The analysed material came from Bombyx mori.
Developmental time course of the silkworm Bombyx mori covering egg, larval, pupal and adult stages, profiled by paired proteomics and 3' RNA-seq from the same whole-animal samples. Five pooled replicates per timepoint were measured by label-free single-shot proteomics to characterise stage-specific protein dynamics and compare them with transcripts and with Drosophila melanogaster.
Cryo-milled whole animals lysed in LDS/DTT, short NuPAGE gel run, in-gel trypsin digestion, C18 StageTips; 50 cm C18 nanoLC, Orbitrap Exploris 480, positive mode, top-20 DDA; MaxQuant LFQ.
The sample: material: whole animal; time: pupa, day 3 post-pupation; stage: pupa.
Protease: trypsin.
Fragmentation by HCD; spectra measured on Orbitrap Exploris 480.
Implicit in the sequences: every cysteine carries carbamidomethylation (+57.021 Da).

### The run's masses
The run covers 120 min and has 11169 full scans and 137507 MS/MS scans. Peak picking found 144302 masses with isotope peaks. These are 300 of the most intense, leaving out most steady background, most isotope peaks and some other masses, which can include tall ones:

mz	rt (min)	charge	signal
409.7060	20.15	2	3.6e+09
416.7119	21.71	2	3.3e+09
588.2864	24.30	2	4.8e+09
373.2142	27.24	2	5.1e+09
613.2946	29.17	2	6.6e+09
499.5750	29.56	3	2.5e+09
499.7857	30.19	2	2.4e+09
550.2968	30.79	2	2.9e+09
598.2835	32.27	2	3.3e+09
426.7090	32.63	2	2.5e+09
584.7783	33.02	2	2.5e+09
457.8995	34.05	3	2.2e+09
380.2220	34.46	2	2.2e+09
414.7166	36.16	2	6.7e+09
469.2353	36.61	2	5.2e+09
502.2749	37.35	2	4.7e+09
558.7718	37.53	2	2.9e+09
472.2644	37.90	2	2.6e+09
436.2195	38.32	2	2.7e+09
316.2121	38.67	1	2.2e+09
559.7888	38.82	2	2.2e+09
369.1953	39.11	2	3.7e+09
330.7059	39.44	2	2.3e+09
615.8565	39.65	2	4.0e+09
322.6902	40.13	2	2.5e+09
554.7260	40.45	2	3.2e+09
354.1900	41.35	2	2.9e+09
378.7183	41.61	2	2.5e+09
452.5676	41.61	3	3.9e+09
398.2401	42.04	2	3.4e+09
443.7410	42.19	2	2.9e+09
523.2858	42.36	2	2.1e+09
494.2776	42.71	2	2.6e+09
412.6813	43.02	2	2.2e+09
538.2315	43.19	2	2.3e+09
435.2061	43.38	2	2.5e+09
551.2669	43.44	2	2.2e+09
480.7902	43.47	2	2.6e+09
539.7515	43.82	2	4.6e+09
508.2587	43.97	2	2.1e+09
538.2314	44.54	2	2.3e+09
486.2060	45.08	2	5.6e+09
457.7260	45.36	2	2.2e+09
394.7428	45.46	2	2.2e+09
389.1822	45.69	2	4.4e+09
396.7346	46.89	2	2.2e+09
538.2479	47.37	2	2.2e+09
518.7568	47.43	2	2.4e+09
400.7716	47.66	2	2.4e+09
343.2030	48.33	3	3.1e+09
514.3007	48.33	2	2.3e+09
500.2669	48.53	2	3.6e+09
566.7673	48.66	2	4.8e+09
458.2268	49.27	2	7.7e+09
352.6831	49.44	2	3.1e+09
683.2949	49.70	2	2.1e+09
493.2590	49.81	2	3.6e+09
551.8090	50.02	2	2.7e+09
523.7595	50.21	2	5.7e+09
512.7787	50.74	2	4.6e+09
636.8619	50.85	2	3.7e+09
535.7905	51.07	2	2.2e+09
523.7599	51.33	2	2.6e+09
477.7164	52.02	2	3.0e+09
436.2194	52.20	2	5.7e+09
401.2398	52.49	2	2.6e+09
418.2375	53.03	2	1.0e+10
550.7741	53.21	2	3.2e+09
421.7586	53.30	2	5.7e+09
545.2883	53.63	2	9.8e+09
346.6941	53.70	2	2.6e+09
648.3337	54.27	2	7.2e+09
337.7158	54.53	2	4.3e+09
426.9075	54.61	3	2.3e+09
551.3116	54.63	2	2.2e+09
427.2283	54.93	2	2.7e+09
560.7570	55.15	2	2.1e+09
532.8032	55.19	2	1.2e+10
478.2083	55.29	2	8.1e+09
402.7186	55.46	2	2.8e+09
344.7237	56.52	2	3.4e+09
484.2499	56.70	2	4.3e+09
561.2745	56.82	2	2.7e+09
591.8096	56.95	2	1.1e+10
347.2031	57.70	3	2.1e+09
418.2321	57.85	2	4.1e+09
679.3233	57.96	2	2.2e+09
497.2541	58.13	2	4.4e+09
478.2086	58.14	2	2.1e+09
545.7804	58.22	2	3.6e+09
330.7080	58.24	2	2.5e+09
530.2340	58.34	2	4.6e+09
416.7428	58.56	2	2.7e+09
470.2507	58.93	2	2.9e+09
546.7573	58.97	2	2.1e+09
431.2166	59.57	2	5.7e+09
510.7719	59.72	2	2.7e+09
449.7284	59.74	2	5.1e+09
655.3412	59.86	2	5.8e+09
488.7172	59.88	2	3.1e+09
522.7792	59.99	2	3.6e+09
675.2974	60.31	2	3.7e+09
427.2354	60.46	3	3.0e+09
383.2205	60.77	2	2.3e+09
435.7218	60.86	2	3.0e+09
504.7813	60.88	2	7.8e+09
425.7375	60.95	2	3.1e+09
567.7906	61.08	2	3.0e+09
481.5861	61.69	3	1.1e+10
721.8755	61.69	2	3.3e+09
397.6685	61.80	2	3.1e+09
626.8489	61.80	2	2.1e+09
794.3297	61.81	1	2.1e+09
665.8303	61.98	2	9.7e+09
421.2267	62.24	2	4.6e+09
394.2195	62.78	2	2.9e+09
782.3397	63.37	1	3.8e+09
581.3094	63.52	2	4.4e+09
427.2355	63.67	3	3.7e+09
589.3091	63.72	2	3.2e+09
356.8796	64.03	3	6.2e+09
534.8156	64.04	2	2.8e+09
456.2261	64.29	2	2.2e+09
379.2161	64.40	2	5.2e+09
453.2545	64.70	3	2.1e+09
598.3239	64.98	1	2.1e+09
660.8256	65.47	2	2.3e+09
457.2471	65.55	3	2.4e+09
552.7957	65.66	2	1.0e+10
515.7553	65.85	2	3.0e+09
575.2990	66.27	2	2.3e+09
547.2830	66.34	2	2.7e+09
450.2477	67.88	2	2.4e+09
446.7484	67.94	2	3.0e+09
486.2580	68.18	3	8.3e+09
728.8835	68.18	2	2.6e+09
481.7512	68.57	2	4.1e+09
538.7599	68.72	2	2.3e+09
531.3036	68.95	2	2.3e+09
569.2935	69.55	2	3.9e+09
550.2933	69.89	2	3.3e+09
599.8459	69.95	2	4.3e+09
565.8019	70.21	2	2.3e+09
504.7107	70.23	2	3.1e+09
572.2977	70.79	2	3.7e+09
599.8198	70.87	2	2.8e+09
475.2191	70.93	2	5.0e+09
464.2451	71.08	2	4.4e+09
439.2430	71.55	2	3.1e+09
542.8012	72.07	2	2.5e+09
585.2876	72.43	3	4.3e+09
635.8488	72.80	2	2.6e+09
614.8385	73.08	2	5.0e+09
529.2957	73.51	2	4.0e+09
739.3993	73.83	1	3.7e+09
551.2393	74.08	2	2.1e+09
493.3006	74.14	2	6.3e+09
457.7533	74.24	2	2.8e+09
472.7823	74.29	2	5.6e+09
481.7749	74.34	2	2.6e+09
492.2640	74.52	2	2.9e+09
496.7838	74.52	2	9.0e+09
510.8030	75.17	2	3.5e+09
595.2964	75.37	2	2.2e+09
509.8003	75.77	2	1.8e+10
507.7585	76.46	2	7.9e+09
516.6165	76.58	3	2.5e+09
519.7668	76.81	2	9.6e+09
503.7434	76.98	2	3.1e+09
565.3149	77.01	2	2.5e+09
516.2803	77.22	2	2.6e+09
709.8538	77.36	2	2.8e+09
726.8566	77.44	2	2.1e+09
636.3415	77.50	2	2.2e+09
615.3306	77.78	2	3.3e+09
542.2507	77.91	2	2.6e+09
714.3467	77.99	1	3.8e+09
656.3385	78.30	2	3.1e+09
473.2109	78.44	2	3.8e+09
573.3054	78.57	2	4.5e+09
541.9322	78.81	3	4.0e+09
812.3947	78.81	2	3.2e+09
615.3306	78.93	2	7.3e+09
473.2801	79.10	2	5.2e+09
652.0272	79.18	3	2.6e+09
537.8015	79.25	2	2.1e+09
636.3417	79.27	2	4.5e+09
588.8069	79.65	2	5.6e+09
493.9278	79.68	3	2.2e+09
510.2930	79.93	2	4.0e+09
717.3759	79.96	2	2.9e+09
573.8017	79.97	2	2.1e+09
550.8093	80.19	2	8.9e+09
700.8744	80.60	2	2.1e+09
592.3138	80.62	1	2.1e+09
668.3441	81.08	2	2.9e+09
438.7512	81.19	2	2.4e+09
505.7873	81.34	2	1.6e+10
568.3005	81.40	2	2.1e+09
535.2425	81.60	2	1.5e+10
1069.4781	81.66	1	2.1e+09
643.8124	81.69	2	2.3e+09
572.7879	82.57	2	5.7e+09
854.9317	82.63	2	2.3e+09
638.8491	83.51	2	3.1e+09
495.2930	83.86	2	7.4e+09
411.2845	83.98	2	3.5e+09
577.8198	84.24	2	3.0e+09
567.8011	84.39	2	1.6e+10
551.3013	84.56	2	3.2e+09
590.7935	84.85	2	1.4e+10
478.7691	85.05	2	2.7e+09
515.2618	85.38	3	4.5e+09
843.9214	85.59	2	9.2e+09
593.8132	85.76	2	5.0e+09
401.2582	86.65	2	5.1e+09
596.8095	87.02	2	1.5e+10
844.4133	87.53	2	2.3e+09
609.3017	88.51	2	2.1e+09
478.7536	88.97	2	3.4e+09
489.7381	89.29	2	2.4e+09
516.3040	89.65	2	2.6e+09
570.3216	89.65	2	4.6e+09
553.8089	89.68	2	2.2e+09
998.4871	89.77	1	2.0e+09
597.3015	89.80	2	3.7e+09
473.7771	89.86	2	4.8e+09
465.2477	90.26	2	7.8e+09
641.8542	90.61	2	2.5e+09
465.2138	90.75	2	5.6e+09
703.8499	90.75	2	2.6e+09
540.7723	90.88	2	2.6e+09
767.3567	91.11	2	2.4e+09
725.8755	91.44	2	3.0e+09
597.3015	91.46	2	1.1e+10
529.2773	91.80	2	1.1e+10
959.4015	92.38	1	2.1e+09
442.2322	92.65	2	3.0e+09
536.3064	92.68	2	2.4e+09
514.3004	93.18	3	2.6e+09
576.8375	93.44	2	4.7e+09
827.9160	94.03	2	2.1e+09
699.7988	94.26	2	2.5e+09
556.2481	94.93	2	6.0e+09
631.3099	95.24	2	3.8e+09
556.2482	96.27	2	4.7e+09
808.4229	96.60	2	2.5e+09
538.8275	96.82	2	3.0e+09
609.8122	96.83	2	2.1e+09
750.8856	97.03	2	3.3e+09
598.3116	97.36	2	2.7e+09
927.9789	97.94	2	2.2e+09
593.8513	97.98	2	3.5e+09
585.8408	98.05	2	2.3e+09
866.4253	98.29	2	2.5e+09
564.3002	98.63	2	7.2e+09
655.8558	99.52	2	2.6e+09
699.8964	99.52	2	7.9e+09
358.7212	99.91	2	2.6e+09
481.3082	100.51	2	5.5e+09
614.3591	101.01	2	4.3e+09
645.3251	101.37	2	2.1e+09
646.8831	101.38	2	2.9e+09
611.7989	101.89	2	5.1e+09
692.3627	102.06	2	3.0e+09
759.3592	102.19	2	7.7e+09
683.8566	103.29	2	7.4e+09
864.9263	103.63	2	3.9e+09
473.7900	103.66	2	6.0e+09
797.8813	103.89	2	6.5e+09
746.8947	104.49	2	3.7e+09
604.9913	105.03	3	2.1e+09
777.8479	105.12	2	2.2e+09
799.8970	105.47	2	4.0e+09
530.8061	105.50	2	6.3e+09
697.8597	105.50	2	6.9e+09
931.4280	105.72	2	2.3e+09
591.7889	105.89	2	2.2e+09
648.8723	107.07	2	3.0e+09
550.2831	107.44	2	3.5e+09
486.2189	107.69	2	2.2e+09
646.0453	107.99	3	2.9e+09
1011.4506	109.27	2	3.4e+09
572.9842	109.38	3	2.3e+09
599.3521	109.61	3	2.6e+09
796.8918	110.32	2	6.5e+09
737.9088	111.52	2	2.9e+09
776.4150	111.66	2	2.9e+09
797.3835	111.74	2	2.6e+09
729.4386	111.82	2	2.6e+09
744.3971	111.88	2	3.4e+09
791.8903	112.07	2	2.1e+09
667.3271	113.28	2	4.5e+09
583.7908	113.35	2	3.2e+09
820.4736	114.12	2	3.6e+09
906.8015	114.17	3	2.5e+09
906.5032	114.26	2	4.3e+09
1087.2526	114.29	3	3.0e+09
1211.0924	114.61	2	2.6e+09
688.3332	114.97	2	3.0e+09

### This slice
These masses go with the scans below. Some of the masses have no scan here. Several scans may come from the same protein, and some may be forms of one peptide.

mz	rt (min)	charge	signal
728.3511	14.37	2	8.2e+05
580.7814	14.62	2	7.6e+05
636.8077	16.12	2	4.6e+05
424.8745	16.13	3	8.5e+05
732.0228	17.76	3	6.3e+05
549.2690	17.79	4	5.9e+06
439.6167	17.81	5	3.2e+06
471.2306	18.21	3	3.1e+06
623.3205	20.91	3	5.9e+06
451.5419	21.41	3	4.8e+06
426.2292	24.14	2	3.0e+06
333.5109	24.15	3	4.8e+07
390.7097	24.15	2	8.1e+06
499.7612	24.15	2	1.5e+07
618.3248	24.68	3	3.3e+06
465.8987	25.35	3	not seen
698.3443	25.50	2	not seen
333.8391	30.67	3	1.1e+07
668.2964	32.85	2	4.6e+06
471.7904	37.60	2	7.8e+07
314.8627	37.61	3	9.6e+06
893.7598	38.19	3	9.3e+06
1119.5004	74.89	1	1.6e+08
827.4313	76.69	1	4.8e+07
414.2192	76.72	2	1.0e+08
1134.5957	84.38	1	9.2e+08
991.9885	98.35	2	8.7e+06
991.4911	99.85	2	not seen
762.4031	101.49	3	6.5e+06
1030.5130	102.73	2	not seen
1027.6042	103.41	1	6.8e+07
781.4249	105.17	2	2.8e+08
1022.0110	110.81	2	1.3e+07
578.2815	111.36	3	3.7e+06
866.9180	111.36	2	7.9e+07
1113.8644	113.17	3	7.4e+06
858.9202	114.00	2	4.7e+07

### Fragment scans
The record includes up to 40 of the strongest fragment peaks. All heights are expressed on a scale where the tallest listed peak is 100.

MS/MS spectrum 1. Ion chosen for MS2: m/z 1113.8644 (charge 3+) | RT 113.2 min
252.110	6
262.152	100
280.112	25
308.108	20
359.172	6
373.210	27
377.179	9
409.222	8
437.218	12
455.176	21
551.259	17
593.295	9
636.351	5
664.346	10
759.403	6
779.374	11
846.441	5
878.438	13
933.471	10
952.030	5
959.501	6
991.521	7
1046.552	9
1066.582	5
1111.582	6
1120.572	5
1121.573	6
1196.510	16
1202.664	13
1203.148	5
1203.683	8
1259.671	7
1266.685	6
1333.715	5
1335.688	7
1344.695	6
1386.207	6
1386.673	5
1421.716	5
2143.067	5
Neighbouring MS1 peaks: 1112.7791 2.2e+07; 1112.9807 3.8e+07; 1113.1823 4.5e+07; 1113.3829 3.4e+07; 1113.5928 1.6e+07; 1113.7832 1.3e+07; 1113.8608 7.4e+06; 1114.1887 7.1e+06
Assignment: CFFLTSSLRPVIVESFEEPDEFDGYPEK selected as M+2
Confidence: low
Source protein: Splicing factor proline-and glutamine-rich (SFPQ, Q0ZAL3), if the peptide is right
Annotated peaks:
a2 280.112
b2 308.108
y3 373.210
b3 455.176
y5 593.295
y10 1196.510

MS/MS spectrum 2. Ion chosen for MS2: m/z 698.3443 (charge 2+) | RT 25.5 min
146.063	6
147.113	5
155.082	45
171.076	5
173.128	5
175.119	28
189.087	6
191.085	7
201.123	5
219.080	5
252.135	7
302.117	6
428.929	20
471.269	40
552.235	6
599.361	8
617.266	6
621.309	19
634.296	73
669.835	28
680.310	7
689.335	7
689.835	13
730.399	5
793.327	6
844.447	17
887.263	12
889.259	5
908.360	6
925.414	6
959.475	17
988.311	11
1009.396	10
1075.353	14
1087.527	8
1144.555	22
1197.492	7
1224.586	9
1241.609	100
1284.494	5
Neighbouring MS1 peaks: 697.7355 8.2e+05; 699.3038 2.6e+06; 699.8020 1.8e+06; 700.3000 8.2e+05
Assignment: GPPGQDNMKPAQR
Confidence: very high
Source protein: Splicing factor proline-and glutamine-rich (SFPQ, Q0ZAL3)
Annotated peaks:
b2 155.082
y1 175.119
b3 252.135
y4 471.269
y5 599.361
y11^2+ 621.309
y12^2+ 669.835
p-18^2+ 689.335
p-17^2+ 689.835
y6 730.399
y7 844.447
b9 925.414
y8 959.475
y9 1087.527
y10 1144.555
y11-17 1224.586
y11 1241.609

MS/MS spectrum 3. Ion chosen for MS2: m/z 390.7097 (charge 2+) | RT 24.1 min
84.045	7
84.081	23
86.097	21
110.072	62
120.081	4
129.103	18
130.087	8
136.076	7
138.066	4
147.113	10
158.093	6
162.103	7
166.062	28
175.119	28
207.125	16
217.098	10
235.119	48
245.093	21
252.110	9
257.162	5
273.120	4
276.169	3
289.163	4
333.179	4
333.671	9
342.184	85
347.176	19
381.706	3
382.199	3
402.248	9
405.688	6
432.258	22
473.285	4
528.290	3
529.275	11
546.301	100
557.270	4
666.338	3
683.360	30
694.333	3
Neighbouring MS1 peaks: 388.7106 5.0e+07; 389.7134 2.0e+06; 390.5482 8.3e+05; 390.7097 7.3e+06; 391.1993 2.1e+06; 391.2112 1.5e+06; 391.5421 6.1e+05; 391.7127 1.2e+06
Assignment: PHNSAVR
Confidence: high
Source protein: Splicing factor proline-and glutamine-rich (SFPQ, Q0ZAL3)
Annotated peaks:
Imm-H 110.072
y1-17 158.093
y1 175.119
a2 207.125
b2 235.119
internal HN 252.110
y2-17 257.162
internal NSA 273.120
y6-18^2+ 333.179
y6-17^2+ 333.671
y6^2+ 342.184
p-18^2+ 381.706
p-17^2+ 382.199
y4 432.258
y5-18 528.290
y5-17 529.275
y5 546.301
y6-17 666.338
y6 683.360

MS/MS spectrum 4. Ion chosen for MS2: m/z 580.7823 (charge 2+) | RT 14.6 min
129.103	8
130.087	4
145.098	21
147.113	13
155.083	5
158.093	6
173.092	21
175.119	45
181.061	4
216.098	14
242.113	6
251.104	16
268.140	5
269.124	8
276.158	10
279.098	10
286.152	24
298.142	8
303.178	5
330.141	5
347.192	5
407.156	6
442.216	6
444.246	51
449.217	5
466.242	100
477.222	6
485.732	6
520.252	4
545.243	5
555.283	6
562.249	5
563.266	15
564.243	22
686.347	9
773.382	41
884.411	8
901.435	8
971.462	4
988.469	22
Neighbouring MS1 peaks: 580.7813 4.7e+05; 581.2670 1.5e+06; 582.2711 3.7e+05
Assignment: ATSQSNQPAEK
Confidence: very high
Source protein: Splicing factor proline-and glutamine-rich (SFPQ, Q0ZAL3)
Annotated peaks:
y1-18 129.103
y1-17 130.087
a2 145.098
y1 147.113
b2-18 155.083
b2 173.092
internal SQ 216.098
b3-18 242.113
y2 276.158
internal PAE 298.142
internal QSN 330.141
y3 347.192
y8-18^2+ 442.216
y4 444.246
y9-18^2+ 485.732
y5-17 555.283
y6 686.347
y7 773.382
y8-17 884.411
y8 901.435
y9 988.469

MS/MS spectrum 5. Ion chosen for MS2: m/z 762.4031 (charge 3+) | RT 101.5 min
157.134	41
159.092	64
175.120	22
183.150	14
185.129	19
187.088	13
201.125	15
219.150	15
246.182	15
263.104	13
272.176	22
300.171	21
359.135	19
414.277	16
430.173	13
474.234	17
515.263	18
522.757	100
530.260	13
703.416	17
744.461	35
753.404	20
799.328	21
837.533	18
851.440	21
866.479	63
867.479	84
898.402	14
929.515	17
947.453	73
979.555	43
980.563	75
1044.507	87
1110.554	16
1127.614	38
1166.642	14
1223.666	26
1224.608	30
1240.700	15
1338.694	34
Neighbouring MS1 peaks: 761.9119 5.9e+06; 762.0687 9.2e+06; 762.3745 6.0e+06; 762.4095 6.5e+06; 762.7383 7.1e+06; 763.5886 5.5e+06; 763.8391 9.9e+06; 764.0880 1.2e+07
Assignment: LKDLQGPLFDLPPMEQSEVK selected as M+1
Confidence: low
Source protein: Splicing factor proline-and glutamine-rich (SFPQ, Q0ZAL3), if the peptide is right
Annotated peaks:
y2 246.182
y8^2+ 474.234
y9^2+ 522.757
y8 947.453
y9 1044.507
b10 1127.614
b11-17 1223.666
b11 1240.700

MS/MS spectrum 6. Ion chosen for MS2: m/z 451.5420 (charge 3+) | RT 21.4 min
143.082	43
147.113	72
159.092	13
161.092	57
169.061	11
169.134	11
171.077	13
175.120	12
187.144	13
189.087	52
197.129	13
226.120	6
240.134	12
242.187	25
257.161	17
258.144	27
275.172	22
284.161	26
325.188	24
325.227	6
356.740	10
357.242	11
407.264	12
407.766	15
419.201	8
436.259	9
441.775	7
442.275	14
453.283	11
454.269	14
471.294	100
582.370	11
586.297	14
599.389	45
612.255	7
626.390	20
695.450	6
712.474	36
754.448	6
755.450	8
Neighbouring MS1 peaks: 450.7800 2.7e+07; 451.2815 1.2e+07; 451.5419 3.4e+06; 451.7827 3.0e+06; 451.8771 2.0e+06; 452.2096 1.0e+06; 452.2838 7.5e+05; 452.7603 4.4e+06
Assignment: QGGSWNHGGGPGNK
Confidence: low
Source protein: Splicing factor proline-and glutamine-rich (SFPQ, Q0ZAL3), if the peptide is right
Annotated peaks:
y1 147.113
Imm-W 159.092
b2-17 169.061
y9^2+ 419.201
y7 586.297
b6-18 612.255

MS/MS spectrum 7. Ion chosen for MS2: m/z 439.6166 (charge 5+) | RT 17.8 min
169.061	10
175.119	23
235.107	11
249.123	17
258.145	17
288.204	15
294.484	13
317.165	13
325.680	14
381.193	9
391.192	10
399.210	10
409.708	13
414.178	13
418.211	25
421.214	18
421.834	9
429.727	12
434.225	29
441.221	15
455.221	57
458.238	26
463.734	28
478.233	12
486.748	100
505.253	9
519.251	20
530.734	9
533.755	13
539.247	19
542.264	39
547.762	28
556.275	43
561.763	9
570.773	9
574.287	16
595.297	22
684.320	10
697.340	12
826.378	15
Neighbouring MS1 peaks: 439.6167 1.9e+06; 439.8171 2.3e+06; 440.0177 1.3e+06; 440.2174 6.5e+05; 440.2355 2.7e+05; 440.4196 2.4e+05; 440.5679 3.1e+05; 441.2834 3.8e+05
Assignment: FEHNRPQQGQGGQRPSNEK
Confidence: very high
Source protein: Splicing factor proline-and glutamine-rich (SFPQ, Q0ZAL3)
Annotated peaks:
a2 249.123
y2-18 258.145
b6^2+ 391.192
internal GGQR 399.210
b3 414.178
y7-17^2+ 421.214
y7^2+ 429.727
b7^2+ 455.221
y8^2+ 458.238
y9-17^2+ 478.233
y9^2+ 486.748
b8^2+ 519.251
b9-17^2+ 539.247
y10-17^2+ 542.264
b9^2+ 547.762
y11-17^2+ 570.773
y5 574.287
b5 684.320

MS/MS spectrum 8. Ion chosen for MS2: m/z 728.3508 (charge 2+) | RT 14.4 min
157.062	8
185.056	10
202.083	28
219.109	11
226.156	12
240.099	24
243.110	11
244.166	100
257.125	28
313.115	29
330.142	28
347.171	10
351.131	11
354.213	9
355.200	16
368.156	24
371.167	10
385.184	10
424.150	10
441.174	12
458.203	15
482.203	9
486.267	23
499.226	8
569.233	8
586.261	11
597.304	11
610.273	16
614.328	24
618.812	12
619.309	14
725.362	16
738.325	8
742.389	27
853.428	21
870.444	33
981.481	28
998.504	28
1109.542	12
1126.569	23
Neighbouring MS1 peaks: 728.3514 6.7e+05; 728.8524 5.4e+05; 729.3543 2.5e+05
Assignment: SNQQQQQQNQPK
Confidence: very high
Source protein: Splicing factor proline-and glutamine-rich (SFPQ, Q0ZAL3)
Annotated peaks:
b2-17 185.056
b2 202.083
y2-18 226.156
internal NQ 243.110
y2 244.166
internal QQ 257.125
b3-17 313.115
b3 330.142
y3-18 354.213
y3-17 355.200
internal NQQ 371.167
internal QQQ 385.184
b4-17 441.174
b4 458.203
y4 486.267
internal NQQQ 499.226
b5-17 569.233
b5 586.261
y5-17 597.304
y5 614.328
y6-17 725.362
y6 742.389
y7-17 853.428
y7 870.444
y8-17 981.481
y8 998.504
y9-17 1109.542
y9 1126.569

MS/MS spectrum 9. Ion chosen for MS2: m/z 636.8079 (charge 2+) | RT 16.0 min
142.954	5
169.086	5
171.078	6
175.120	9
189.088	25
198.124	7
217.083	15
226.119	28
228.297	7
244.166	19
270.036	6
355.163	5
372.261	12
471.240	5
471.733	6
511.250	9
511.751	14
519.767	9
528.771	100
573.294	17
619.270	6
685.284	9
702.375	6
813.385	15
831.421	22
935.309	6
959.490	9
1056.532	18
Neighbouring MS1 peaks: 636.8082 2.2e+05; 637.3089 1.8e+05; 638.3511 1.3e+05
Assignment: SEPQENTDKPK
Confidence: very high
Source protein: Splicing factor proline-and glutamine-rich (SFPQ, Q0ZAL3)
Annotated peaks:
a2 189.088
internal PQ-28 198.124
b2 217.083
internal PQ 226.119
y2 244.166
internal EPQ 355.163
y3 372.261
y8-18^2+ 471.240
y8-17^2+ 471.733
y9-18^2+ 519.767
y9^2+ 528.771
b6 685.284
y6 702.375
y7 831.421
y8 959.490
y9 1056.532

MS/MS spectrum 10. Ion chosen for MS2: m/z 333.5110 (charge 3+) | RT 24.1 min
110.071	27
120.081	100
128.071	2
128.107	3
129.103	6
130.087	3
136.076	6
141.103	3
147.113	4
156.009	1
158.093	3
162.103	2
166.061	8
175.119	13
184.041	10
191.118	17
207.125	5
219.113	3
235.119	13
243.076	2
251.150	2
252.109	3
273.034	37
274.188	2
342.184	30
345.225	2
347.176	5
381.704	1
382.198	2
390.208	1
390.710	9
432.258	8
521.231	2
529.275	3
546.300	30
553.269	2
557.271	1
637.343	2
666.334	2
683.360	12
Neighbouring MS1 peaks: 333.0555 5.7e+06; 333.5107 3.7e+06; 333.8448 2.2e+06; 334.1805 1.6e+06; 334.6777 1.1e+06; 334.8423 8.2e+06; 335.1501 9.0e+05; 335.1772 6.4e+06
Relative to scan 3, this peptide measures about 218.11 Da heavier. The two peak together, so the shorter may have broken off the longer in the ion source. Recurring here: scan 3's y1, y4, y5, y6 and y6^2+.
Assignment: FAPHNSAVR
Confidence: very high
Source protein: Splicing factor proline-and glutamine-rich (SFPQ, Q0ZAL3)
Annotated peaks:
Imm-H 110.071
Imm-F 120.081
y1-17 158.093
y1 175.119
a2 191.118
internal PH-28 207.125
b2 219.113
internal PH 235.119
internal HN 252.109
y2 274.188
y6^2+ 342.184
y3 345.225
y7-18^2+ 381.704
y7-17^2+ 382.198
y7^2+ 390.710
y4 432.258
y5-17 529.275
y5 546.300
y6-17 666.334
y6 683.360

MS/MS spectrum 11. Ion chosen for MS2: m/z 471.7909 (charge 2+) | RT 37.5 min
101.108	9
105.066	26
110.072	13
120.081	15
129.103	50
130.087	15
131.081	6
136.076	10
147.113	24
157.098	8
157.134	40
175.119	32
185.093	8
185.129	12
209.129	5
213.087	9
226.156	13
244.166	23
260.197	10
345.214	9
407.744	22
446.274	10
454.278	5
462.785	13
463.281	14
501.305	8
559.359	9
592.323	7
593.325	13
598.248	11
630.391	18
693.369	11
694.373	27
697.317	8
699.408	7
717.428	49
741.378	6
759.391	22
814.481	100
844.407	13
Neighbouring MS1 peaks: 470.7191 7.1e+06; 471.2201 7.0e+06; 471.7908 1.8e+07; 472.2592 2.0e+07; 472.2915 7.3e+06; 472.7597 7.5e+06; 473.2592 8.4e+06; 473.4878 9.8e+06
Assignment: KPSALSAIR
Confidence: very high
Source protein: Splicing factor proline-and glutamine-rich (SFPQ, Q0ZAL3)
Annotated peaks:
a1 101.108
internal PS-28 157.098
internal AL-28 157.134
y1 175.119
internal PS 185.093
internal AL 185.129
b2-17 209.129
b2 226.156
y8^2+ 407.744
y4 446.274
p-18^2+ 462.785
p-17^2+ 463.281
y5 559.359
y6 630.391
y7 717.428
y8 814.481

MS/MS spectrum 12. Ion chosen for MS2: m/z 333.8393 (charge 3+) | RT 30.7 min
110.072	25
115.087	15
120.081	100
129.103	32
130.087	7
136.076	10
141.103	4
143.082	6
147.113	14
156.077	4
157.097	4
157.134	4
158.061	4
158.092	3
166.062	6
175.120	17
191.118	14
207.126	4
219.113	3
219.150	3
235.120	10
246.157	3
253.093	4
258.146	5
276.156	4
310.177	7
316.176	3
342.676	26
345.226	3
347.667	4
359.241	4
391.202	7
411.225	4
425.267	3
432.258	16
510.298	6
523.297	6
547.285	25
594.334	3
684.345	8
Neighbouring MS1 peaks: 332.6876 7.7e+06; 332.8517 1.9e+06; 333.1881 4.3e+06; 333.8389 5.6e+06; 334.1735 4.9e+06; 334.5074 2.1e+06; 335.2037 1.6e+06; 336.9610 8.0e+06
Compared with scan 10, this peptide measures about 0.98 Da heavier. Recurring here: that scan's b2, y1, y3 and y4. Moved by the same mass, divided by the ion's charge: scan 10's y5 to 547.285, y6 to 684.345, y6^2+ to 342.676, y7^2+ to 391.202.
Assignment: FAPHN(+0.98)SAVR
Confidence: very high
Source protein: Splicing factor proline-and glutamine-rich (SFPQ, Q0ZAL3)
Annotated peaks:
Imm-H 110.072
Imm-F 120.081
y1-17 158.092
y1 175.120
a2 191.118
internal PH-28 207.126
b2 219.113
internal PH 235.120
internal HN(+0.98) 253.093
internal SAV 258.146
y6^2+ 342.676
y3 345.226
y7^2+ 391.202
y4 432.258
y5 547.285
y6 684.345

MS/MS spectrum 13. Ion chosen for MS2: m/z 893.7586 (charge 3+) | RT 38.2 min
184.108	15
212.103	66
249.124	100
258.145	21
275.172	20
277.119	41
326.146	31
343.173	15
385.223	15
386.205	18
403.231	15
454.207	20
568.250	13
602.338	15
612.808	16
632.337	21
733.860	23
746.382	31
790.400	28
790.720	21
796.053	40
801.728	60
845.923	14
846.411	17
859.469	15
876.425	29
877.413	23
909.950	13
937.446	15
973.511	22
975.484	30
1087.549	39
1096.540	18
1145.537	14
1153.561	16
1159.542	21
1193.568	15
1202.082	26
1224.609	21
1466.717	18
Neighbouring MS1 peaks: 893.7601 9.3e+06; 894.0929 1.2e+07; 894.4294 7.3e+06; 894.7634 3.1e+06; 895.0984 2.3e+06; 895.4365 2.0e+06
Assignment: FEPNNQNQQINQHNNLNTQQQK
Confidence: very high
Source protein: Splicing factor proline-and glutamine-rich (SFPQ, Q0ZAL3)
Annotated peaks:
internal PN-28 184.108
internal PN 212.103
a2 249.124
y2-17 258.145
y2 275.172
b2 277.119
internal PNN 326.146
y3-18 385.223
y3-17 386.205
y3 403.231
internal PNNQ 454.207
internal PNNQN 568.250
y10^2+ 612.808
y5 632.337
y12^2+ 733.860
y6 746.382
y13^2+ 790.400
y20^3+ 801.728
y14-17^2+ 845.923
y7 859.469
y15-17^2+ 909.950
y8 973.511
y16^2+ 975.484
y9 1087.549
y18^2+ 1096.540
y19^2+ 1153.561
y20-17^2+ 1193.568
y20^2+ 1202.082
y10 1224.609
y12 1466.717

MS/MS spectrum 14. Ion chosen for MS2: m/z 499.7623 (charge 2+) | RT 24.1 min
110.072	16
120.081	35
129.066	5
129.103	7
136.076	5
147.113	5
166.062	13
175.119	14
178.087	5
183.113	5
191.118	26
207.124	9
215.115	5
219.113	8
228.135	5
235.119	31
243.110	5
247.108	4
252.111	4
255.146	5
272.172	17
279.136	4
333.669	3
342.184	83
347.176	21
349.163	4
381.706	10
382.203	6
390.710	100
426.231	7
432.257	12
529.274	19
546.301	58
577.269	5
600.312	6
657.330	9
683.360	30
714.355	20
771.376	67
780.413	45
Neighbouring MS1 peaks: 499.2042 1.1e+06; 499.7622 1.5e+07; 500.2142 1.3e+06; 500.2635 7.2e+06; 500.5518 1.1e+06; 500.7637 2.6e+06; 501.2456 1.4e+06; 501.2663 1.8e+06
Same neutral mass as scan 10, at another charge and at about the same time. Shared peaks include scan 10's b2, y1, y4, y5, y6, y6^2+ and y7^2+.
Assignment: FAPHNSAVR
Confidence: very high
Source protein: Splicing factor proline-and glutamine-rich (SFPQ, Q0ZAL3)
Annotated peaks:
Imm-H 110.072
Imm-F 120.081
y1 175.119
a2 191.118
internal PH-28 207.124
b2 219.113
internal PH 235.119
internal HN 252.111
y6-17^2+ 333.669
y6^2+ 342.184
internal PHN 349.163
y7-18^2+ 381.706
y7^2+ 390.710
y8^2+ 426.231
y4 432.257
y5-17 529.274
y5 546.301
y6 683.360
y7 780.413

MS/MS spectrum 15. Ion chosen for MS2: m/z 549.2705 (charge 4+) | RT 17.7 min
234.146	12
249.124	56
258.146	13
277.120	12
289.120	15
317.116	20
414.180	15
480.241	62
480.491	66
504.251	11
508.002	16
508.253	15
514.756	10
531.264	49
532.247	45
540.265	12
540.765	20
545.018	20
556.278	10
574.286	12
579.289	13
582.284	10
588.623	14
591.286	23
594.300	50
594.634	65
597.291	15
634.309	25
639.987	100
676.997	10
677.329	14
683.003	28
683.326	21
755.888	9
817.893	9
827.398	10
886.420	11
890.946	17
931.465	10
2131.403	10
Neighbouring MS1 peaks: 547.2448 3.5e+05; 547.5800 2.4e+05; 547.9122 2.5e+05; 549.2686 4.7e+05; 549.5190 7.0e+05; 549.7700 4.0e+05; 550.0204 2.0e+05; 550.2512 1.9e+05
Assignment: FEHNRPQQGQGGQRPSNEK
Confidence: high
Source protein: Splicing factor proline-and glutamine-rich (SFPQ, Q0ZAL3)
Annotated peaks:
a2 249.124
y2-18 258.146
b2 277.120
b3 414.180
y17^4+ 480.241
y17^4+ iso1 480.491
y14^3+ 504.251
p-17^4+ 545.018
y5 574.286
y11^2+ 579.289
y16^3+ 594.300
y16^3+ iso1 594.634
y12-18^2+ 634.309
y17^3+ 639.987
y18^3+ 683.003
b18^3+ 683.326
y16^2+ 890.946

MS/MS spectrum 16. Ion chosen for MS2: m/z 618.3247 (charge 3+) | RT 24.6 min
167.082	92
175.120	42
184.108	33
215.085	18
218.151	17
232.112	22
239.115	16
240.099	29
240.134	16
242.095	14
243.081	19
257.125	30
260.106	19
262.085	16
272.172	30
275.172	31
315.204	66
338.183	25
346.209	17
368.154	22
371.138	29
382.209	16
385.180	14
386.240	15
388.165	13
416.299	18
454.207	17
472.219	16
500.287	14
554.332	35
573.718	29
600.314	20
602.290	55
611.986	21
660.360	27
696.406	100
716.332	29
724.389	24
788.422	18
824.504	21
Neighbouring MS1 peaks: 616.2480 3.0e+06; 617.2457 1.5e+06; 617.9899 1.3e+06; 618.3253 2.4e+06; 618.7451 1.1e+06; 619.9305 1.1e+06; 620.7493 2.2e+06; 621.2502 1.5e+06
Assignment: QMQQQQQQKPVNAPAK selected as M+1
Confidence: very high
Source protein: Splicing factor proline-and glutamine-rich (SFPQ, Q0ZAL3)
Annotated peaks:
y2 218.151
a2 232.112
internal APA 240.134
b2-18 242.095
b2-17 243.081
b2 260.106
y3 315.204
b3-17 371.138
internal PVNA 382.209
y4 386.240
b3 388.165
y5 500.287
p-18^3+ 611.986
y12-17^2+ 660.360
y7 696.406
y13-17^2+ 724.389
y14-17^2+ 788.422
y8 824.504

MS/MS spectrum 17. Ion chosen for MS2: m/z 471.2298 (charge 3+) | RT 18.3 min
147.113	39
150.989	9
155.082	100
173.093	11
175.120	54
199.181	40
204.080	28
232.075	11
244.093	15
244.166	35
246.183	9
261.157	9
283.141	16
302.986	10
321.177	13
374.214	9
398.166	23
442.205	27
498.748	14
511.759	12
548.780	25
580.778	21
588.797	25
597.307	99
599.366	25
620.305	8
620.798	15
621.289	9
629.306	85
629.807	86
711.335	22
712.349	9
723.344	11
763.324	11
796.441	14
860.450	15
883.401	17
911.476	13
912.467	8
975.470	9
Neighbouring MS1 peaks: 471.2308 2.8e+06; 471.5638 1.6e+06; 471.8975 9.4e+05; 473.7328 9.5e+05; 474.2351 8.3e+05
Relative to scan 2, this peptide measures about 15.99 Da heavier. Shared peaks include that scan's b2, y1 and y5. Shifted by that mass, divided by the ion's charge: that scan's y7 to 860.450, y8 to 975.470, y11^2+ to 629.306.
Assignment: GPPGQDNM(+15.99)KPAQR
Confidence: very high
Source protein: Splicing factor proline-and glutamine-rich (SFPQ, Q0ZAL3)
Annotated peaks:
b2 155.082
y1 175.120
internal PGQ 283.141
y3 374.214
internal PGQD 398.166
y10-64^2+ 548.780
y10^2+ 580.778
y11-64^2+ 597.307
y5 599.366
y11-18^2+ 620.305
y11-17^2+ 620.798
y11^2+ 629.306
y11^2+ iso1 629.807
y7-64 796.441
y7 860.450
y8-64 911.476
y8 975.470

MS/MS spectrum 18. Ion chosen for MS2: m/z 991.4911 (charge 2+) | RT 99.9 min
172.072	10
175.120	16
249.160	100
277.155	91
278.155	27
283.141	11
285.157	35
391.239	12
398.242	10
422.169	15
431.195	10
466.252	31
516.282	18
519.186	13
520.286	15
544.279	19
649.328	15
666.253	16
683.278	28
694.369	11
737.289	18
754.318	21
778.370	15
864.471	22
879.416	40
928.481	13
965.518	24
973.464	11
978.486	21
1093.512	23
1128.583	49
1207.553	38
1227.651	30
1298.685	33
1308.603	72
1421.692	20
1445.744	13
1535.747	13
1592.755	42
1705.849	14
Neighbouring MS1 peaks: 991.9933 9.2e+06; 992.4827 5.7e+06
Assignment: LYIGNLTNDVTEEEIMK
Confidence: very high
Source protein: Splicing factor proline-and glutamine-rich (SFPQ, Q0ZAL3)
Annotated peaks:
internal GN 172.072
a2 249.160
b2 277.155
y2 278.155
internal IGN 285.157
y3 391.239
internal IGNL 398.242
y4 520.286
b5-17 544.279
y5 649.328
y6 778.370
y7 879.416
y8 978.486
y9 1093.512
y10 1207.553
y11 1308.603
y12 1421.692
y13 1535.747
y14 1592.755
y15 1705.849

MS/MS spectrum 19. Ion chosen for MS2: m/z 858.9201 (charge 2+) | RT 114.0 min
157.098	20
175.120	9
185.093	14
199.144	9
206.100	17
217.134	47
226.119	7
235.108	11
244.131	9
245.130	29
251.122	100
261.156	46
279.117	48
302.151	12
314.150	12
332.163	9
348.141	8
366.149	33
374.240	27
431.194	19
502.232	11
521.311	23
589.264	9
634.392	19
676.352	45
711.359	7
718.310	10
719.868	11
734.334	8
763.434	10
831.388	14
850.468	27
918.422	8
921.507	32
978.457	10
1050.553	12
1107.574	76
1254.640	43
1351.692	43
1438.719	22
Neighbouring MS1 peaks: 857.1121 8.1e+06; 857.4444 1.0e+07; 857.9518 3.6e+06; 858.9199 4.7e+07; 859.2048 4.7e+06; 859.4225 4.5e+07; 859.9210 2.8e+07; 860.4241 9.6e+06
Assignment: MFSPFGEASELFLNK
Confidence: very high
Source protein: Splicing factor proline-and glutamine-rich (SFPQ, Q0ZAL3)
Annotated peaks:
internal SP-28 157.098
internal SP 185.093
internal PF-28 217.134
internal FS 235.108
y2-17 244.131
internal PF 245.130
a2 251.122
y2 261.156
b2 279.117
internal PFG 302.151
internal FSP-18 314.150
internal FSP 332.163
b3-18 348.141
b3 366.149
y3 374.240
internal PFGE 431.194
internal PFGEA 502.232
y4 521.311
internal PFGEAS 589.264
y5 634.392
y12^2+ 676.352
y13-17^2+ 711.359
y13^2+ 719.868
y6 763.434
y7 850.468
y8 921.507
y9 1050.553
y10 1107.574
y11 1254.640
y12 1351.692
y13 1438.719

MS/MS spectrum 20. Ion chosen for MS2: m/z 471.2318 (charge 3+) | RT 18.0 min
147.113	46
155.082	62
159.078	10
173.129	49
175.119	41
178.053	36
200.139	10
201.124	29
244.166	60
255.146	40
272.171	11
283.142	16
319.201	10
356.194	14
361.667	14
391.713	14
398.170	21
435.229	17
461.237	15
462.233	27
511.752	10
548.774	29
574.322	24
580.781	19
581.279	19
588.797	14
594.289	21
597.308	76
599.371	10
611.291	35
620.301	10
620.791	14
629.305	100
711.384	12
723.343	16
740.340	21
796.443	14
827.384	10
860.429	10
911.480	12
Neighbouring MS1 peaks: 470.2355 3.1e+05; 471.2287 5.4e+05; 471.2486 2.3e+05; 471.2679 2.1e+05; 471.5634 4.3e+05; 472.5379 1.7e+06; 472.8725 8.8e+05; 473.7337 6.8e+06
The same precursor as scan 17 and at about the same time. Recurring here: scan 17's b2, y1, y5, y10^2+ and y11^2+.
Assignment: GPPGQDNM(+15.99)KPAQR
Confidence: high
Source protein: Splicing factor proline-and glutamine-rich (SFPQ, Q0ZAL3)
Annotated peaks:
b2 155.082
y1 175.119
internal PGQ 283.142
internal PGQD 398.170
y10^2+ 580.781
y10^2+ iso1 581.279
y11-64^2+ 597.308
y5 599.371
y11-18^2+ 620.301
y11-17^2+ 620.791
y11^2+ 629.305
y7-64 796.443
y7 860.429
Looks chimeric with: ASAHLEGGAK (2+), giving y1 147.113, b2 159.078, y5 461.237, y6 574.322, y7 711.384, b8 723.343

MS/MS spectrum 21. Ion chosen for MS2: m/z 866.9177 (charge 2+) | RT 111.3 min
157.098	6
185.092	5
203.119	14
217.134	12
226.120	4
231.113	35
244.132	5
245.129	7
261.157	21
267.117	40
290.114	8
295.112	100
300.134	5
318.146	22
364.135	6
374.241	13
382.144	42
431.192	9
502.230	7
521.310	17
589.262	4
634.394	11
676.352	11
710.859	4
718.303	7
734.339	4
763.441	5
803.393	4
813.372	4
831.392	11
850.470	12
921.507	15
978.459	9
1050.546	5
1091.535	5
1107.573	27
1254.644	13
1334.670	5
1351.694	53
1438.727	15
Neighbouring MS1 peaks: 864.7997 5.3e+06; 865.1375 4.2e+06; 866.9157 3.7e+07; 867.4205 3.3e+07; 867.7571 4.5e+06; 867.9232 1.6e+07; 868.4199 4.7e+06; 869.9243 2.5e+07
Against scan 19, the neutral mass is about 16.00 Da heavier. The peaks in common include that scan's y7, y8, y9, y10, y11, y12, y12^2+ and y13. Shifted by that mass: that scan's b2 to 295.112, b3 to 382.144.
Assignment: M(+15.99)FSPFGEASELFLNK
Confidence: very high
Source protein: Splicing factor proline-and glutamine-rich (SFPQ, Q0ZAL3)
Annotated peaks:
internal SP-28 157.098
internal SP 185.092
internal PF-28 217.134
b2-64 231.113
y2-17 244.132
internal PF 245.129
y2 261.157
a2 267.117
b2 295.112
b3-64 318.146
b3-18 364.135
y3 374.241
b3 382.144
internal PFGE 431.192
internal PFGEA 502.230
y4 521.310
internal PFGEAS 589.262
y5 634.394
y12^2+ 676.352
y13-18^2+ 710.859
y6 763.441
y7 850.470
y8 921.507
y9 1050.546
y10 1107.573
y11 1254.644
y12-17 1334.670
y12 1351.694
y13 1438.727

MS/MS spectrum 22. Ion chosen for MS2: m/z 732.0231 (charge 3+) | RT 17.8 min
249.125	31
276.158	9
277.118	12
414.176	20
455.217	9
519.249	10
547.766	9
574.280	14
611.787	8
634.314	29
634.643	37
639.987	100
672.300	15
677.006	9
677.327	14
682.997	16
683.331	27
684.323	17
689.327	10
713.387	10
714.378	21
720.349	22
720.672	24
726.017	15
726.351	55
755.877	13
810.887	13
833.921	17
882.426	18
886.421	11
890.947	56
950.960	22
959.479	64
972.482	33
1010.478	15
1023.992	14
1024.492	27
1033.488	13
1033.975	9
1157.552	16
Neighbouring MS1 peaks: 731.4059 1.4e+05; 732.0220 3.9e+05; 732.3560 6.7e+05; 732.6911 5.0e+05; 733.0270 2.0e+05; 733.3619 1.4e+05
Same neutral mass as scan 7, in a different charge state and at about the same time. Recurring here: scan 7's b3, b5, b7^2+, b8^2+, b9^2+ and y5.
Assignment: FEHNRPQQGQGGQRPSNEK
Confidence: very high
Source protein: Splicing factor proline-and glutamine-rich (SFPQ, Q0ZAL3)
Annotated peaks:
a2 249.125
y2 276.158
b2 277.118
b3 414.176
b7^2+ 455.217
b8^2+ 519.249
b9^2+ 547.766
y5 574.280
b10^2+ 611.787
y12-18^2+ 634.314
y17^3+ 639.987
y18^3+ 682.997
y18^3+ iso1 683.331
b5 684.323
p-18^3+ 726.017
p-17^3+ 726.351
y14^2+ 755.877
b14^2+ 810.887
y15^2+ 833.921
y16-17^2+ 882.426
y16^2+ 890.947
b17-18^2+ 950.960
y17^2+ 959.479
y9 972.482
y18^2+ 1023.992
b18^2+ 1024.492
y11 1157.552

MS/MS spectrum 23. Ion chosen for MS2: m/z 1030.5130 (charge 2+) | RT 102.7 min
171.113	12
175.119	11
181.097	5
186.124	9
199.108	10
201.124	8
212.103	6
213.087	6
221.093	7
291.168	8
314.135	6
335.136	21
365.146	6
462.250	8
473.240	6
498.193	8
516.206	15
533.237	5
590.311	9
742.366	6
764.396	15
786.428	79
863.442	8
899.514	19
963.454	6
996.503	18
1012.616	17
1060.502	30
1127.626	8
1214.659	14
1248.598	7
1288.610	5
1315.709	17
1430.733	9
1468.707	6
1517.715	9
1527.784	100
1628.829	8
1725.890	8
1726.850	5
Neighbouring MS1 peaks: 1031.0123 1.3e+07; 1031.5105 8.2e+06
Assignment: DLQGPLFDLPPM(+15.99)EQSEVK selected as M+1
Confidence: moderate
Source protein: Splicing factor proline-and glutamine-rich (SFPQ, Q0ZAL3), if the peptide is right
Annotated peaks:
a2 201.124
y4 462.250
y5 590.311
y8 963.454
y9-64 996.503
y9 1060.502
y11 1288.610

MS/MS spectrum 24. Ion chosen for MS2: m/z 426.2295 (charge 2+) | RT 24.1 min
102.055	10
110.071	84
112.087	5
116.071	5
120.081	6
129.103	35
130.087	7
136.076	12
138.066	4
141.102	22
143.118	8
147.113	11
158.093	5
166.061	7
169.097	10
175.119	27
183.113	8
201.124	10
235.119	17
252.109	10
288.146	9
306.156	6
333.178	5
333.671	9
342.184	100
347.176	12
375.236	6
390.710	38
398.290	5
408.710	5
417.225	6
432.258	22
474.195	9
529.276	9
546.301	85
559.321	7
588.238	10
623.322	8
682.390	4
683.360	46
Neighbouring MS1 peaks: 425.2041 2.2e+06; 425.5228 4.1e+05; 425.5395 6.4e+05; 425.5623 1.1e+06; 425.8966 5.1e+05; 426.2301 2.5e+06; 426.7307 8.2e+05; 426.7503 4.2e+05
Compared with scan 3, the neutral mass is about 71.04 Da heavier. The two peak together, so the shorter may have broken off the longer in the ion source. Shared peaks include that scan's y1, y4, y5, y6 and y6^2+. Moved by the same mass: that scan's b2 to 306.156 (b3 here).
Assignment: APHNSAVR
Confidence: very high
Source protein: Splicing factor proline-and glutamine-rich (SFPQ, Q0ZAL3)
Annotated peaks:
Imm-H 110.071
Imm-R-17 112.087
a2 141.102
y1-17 158.093
b2 169.097
y1 175.119
internal PH 235.119
internal HN 252.109
b3-18 288.146
b3 306.156
y6-18^2+ 333.178
y6-17^2+ 333.671
y6^2+ 342.184
y7^2+ 390.710
p-18^2+ 417.225
y4 432.258
y5-17 529.276
y5 546.301
y6 683.360

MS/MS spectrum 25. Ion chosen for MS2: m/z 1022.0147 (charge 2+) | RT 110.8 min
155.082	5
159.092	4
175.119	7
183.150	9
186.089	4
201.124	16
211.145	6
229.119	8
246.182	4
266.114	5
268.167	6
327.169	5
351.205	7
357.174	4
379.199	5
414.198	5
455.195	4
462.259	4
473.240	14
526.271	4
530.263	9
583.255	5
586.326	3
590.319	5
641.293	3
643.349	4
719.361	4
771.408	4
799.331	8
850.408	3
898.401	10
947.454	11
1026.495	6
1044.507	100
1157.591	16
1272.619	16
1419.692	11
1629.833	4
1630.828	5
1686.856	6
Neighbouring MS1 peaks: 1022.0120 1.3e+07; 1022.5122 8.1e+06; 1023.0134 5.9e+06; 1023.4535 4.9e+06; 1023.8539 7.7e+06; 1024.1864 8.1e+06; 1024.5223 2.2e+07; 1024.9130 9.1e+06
Assignment: DLQGPLFDLPPMEQSEVK
Confidence: very high
Source protein: Splicing factor proline-and glutamine-rich (SFPQ, Q0ZAL3)
Annotated peaks:
internal GP 155.082
internal PL-28 183.150
internal QG 186.089
a2 201.124
internal PL 211.145
b2 229.119
y2 246.182
internal GPL 268.167
b3 357.174
b4 414.198
internal PPME 455.195
y4 462.259
internal PLFD 473.240
internal PPMEQ 583.255
internal PLFDL 586.326
y5 590.319
y6 719.361
b7 771.408
y7 850.408
y8 947.454
y9-18 1026.495
y9 1044.507
y10 1157.591
y11 1272.619
y12 1419.692
y14 1629.833
y14 iso1 1630.828
y15 1686.856

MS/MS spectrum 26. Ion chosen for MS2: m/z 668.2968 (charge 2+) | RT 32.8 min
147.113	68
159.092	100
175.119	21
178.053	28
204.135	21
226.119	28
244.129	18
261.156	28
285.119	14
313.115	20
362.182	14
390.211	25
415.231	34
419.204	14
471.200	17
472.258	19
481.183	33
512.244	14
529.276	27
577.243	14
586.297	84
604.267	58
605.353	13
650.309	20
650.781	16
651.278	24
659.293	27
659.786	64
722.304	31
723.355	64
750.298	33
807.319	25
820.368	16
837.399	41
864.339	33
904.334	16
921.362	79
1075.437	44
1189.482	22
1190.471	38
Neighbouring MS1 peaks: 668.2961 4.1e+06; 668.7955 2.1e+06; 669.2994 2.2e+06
Assignment: (-17.03)-QGGSWNHGGGPGNK
Confidence: very high
Source protein: Splicing factor proline-and glutamine-rich (SFPQ, Q0ZAL3)
Annotated peaks:
y1 147.113
Imm-W 159.092
y2-17 244.129
y2 261.156
a4 285.119
b4 313.115
y8^2+ 362.182
y4 415.231
y9^2+ 419.204
y5 472.258
b5-18 481.183
y10^2+ 512.244
y6 529.276
y7 586.297
y13-17^2+ 604.267
p-18^2+ 659.293
p-17^2+ 659.786
a7 722.304
y8 723.355
b7 750.298
b8 807.319
y9-17 820.368
y9 837.399
b9 864.339
b10-17 904.334
b10 921.362
b12 1075.437
b13 1189.482

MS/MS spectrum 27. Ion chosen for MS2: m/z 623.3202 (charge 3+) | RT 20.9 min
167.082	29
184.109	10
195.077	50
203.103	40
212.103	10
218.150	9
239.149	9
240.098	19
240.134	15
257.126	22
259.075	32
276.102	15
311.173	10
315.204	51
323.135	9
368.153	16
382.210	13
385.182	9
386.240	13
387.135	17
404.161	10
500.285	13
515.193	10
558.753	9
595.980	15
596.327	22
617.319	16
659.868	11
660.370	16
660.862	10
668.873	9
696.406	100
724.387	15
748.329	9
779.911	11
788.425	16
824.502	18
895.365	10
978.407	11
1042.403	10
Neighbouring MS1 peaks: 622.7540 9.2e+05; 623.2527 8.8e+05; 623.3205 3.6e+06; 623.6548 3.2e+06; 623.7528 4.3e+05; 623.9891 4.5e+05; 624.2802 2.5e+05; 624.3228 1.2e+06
Assignment: QM(+15.99)QQQQQQKPVNAPAK
Confidence: very high
Source protein: Splicing factor proline-and glutamine-rich (SFPQ, Q0ZAL3)
Annotated peaks:
b2-64 212.103
y2 218.150
internal APA 240.134
internal QQ 257.126
b2-17 259.075
b2 276.102
internal PVN 311.173
y3 315.204
internal PVNA 382.210
internal QQQ 385.182
y4 386.240
b3-17 387.135
b3 404.161
y5 500.285
b4-17 515.193
y11-17^2+ 596.327
p-18^3+ 617.319
y12^2+ 668.873
y7 696.406
y13-17^2+ 724.387
y14-17^2+ 788.425
y8 824.502

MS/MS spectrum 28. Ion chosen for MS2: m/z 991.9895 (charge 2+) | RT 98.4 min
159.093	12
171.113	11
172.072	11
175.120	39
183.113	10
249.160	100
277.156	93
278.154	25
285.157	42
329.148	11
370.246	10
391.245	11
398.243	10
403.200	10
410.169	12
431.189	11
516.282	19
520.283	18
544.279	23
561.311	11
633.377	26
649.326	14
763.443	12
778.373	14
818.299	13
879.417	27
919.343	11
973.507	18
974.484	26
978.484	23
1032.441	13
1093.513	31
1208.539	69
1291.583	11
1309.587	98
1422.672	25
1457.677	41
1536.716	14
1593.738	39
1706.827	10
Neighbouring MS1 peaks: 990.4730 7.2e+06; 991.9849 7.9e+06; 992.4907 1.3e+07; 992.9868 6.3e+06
Compared with scan 18, this peptide measures about 1.00 Da heavier. The peaks in common include that scan's b2, y2, y4, y5, y6, y7, y8 and y9. Moved by the same mass: scan 18's y10 to 1208.539, y11 to 1309.587, y12 to 1422.672, y13 to 1536.716, y14 to 1593.738.
Assignment: LYIGNLTN(+0.98)DVTEEEIMK
Confidence: very high
Source protein: Splicing factor proline-and glutamine-rich (SFPQ, Q0ZAL3)
Annotated peaks:
internal IG 171.113
internal GN 172.072
a2 249.160
b2 277.156
y2 278.154
internal IGN 285.157
internal IGNL 398.243
y4 520.283
b5-17 544.279
b5 561.311
y5 649.326
y6 778.373
y7 879.417
y8 978.484
y9 1093.513
y10 1208.539
y11-18 1291.583
y11 1309.587
y12 1422.672
y13 1536.716
y14 1593.738
y15 1706.827

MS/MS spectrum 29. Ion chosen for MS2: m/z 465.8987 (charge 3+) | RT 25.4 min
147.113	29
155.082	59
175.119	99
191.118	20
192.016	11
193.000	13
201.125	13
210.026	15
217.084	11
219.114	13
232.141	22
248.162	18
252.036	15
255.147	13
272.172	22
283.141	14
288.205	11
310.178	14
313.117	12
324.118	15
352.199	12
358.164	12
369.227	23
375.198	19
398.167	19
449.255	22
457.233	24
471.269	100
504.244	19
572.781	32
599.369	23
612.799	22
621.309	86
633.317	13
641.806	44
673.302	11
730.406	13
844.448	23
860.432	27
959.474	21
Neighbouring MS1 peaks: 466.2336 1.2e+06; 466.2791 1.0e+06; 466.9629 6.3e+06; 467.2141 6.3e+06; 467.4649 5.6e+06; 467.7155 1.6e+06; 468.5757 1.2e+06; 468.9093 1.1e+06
Same neutral mass as scan 2, at another charge and at about the same time. Recurring here: that scan's b2, y1, y4, y5, y6, y7, y8 and y11^2+.
Assignment: GPPGQDNMKPAQR
Confidence: very high
Source protein: Splicing factor proline-and glutamine-rich (SFPQ, Q0ZAL3)
Annotated peaks:
b2 155.082
y1 175.119
internal PGQ 283.141
internal PGQD 398.167
y4 471.269
y10^2+ 572.781
y5 599.369
y11-17^2+ 612.799
y11^2+ 621.309
y6 730.406
y7 844.448
y8 959.474

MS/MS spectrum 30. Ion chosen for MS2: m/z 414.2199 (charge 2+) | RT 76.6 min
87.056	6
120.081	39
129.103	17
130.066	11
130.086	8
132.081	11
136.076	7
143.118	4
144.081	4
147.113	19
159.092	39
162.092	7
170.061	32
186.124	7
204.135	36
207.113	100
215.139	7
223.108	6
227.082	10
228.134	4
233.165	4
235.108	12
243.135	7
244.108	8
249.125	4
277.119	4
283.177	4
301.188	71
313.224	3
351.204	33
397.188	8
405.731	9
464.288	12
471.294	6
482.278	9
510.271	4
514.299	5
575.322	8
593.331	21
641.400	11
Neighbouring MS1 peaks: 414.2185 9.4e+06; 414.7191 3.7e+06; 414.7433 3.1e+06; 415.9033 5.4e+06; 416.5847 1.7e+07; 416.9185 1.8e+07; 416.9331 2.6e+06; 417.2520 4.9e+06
Assignment: SFEIFGK
Confidence: very high
Source protein: Splicing factor proline-and glutamine-rich (SFPQ, Q0ZAL3)
Annotated peaks:
Imm-F 120.081
y1-18 129.103
y1-17 130.086
y1 147.113
y2-18 186.124
y2 204.135
a2 207.113
internal EI-28 215.139
b2 235.108
internal EI 243.135
internal FE-28 249.125
internal FE 277.119
y3 351.204
y4 464.288
y5-18 575.322
y5 593.331

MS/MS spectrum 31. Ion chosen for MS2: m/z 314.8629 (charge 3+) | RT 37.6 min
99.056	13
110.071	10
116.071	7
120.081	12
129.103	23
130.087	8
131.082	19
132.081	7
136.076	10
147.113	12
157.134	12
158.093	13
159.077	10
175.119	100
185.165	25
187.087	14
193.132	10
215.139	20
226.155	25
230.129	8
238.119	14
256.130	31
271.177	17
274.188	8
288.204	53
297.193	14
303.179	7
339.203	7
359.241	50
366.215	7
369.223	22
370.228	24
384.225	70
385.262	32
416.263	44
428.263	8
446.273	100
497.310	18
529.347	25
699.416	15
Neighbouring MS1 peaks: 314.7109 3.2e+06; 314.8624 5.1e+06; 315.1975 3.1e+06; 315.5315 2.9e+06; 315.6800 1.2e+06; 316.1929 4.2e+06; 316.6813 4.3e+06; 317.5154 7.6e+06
Same neutral mass as scan 11, at another charge and at about the same time. Recurring here: scan 11's b2, y1 and y4.
Assignment: KPSALSAIR
Confidence: very high
Source protein: Splicing factor proline-and glutamine-rich (SFPQ, Q0ZAL3)
Annotated peaks:
internal SA-28 131.082
y1-17 158.093
internal SA 159.077
y1 175.119
b2 226.155
internal PSA-18 238.119
internal PSA 256.130
y2-17 271.177
y2 288.204
y3 359.241
b4-18 366.215
b4 384.225
y4-18 428.263
y4 446.273
b5 497.310
y7-18 699.416

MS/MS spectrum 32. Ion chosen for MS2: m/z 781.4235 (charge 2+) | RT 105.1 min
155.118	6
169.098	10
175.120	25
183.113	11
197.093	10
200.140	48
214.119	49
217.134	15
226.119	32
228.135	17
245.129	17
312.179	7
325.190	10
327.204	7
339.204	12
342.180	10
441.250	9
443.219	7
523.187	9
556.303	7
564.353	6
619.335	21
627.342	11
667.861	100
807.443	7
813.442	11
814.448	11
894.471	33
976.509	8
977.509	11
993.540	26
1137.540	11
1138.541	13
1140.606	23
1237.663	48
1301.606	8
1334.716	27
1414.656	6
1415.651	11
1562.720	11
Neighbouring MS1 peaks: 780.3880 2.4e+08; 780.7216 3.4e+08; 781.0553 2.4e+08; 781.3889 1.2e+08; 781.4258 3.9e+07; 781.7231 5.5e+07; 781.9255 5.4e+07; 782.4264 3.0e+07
Assignment: NLPPFVSNELLYR
Confidence: very high
Source protein: Splicing factor proline-and glutamine-rich (SFPQ, Q0ZAL3)
Annotated peaks:
y1 175.120
a2 200.140
internal PF-28 217.134
b2 228.135
internal PF 245.129
b3 325.190
internal PPF 342.180
y4 564.353
y10^2+ 619.335
y11^2+ 667.861
y6 807.443
y7 894.471
y8-17 976.509
y8 993.540
y9 1140.606
y10 1237.663
y11 1334.716
Looks chimeric with: VNLNPQLFNYCYSVALMHR (3+), giving b2 214.119, y2 312.179, b3 327.204, b4 441.250, y3 443.219, y4 556.303, y5 627.342, y7 813.442

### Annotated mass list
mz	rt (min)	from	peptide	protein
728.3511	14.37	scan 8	SNQQQQQQNQPK	SFPQ
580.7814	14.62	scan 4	ATSQSNQPAEK	SFPQ
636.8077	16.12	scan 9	SEPQENTDKPK	SFPQ
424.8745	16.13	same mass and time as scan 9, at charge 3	SEPQENTDKPK	SFPQ
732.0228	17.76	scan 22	FEHNRPQQGQGGQRPSNEK	SFPQ
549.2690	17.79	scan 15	FEHNRPQQGQGGQRPSNEK	SFPQ
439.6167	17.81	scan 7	FEHNRPQQGQGGQRPSNEK	SFPQ
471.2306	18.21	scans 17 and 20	GPPGQDNM(+15.99)KPAQR	SFPQ
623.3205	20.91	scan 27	QM(+15.99)QQQQQQKPVNAPAK	SFPQ
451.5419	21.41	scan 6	QGGSWNHGGGPGNK (uncertain)	SFPQ, if the peptide is right
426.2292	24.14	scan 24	APHNSAVR	SFPQ
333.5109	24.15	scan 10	FAPHNSAVR	SFPQ
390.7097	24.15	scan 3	PHNSAVR	SFPQ
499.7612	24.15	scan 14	FAPHNSAVR	SFPQ
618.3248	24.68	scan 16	QMQQQQQQKPVNAPAK selected as M+1	SFPQ
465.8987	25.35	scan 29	GPPGQDNMKPAQR	SFPQ
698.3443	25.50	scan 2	GPPGQDNMKPAQR	SFPQ
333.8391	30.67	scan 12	FAPHN(+0.98)SAVR	SFPQ
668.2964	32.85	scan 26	(-17.03)-QGGSWNHGGGPGNK	SFPQ
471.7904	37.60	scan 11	KPSALSAIR	SFPQ
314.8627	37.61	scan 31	KPSALSAIR	SFPQ
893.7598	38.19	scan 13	FEPNNQNQQINQHNNLNTQQQK	SFPQ
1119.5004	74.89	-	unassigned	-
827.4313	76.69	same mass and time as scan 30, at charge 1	SFEIFGK	SFPQ
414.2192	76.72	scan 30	SFEIFGK	SFPQ
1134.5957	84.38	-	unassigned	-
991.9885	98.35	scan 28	LYIGNLTN(+0.98)DVTEEEIMK	SFPQ
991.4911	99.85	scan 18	LYIGNLTNDVTEEEIMK	SFPQ
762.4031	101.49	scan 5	LKDLQGPLFDLPPMEQSEVK selected as M+1 (uncertain)	SFPQ, if the peptide is right
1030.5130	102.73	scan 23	DLQGPLFDLPPM(+15.99)EQSEVK selected as M+1 (uncertain)	SFPQ, if the peptide is right
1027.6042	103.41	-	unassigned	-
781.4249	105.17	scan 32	NLPPFVSNELLYR	SFPQ
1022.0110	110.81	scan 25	DLQGPLFDLPPMEQSEVK	SFPQ
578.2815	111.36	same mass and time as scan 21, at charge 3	M(+15.99)FSPFGEASELFLNK	SFPQ
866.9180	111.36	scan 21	M(+15.99)FSPFGEASELFLNK	SFPQ
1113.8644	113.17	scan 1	CFFLTSSLRPVIVESFEEPDEFDGYPEK selected as M+2 (uncertain)	SFPQ, if the peptide is right
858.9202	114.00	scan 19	MFSPFGEASELFLNK	SFPQ

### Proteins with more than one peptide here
- Scans 2, 3, 4, 7, 8, 9, 10, 11, 12, 13, 14, 15, 16, 17, 18, 19, 20, 21, 22, 24, 25, 26, 27, 28, 29, 30, 31 and 32: 17 peptides of Splicing factor proline-and glutamine-rich (SFPQ, Q0ZAL3). These scans cover residues 39-80, 122-170, 182-195, 229-241, 252-269, 276-307, 343-351, 354-373 and 398-406 of its 641 residues. Scans 1, 5, 6 and 23 may belong here too.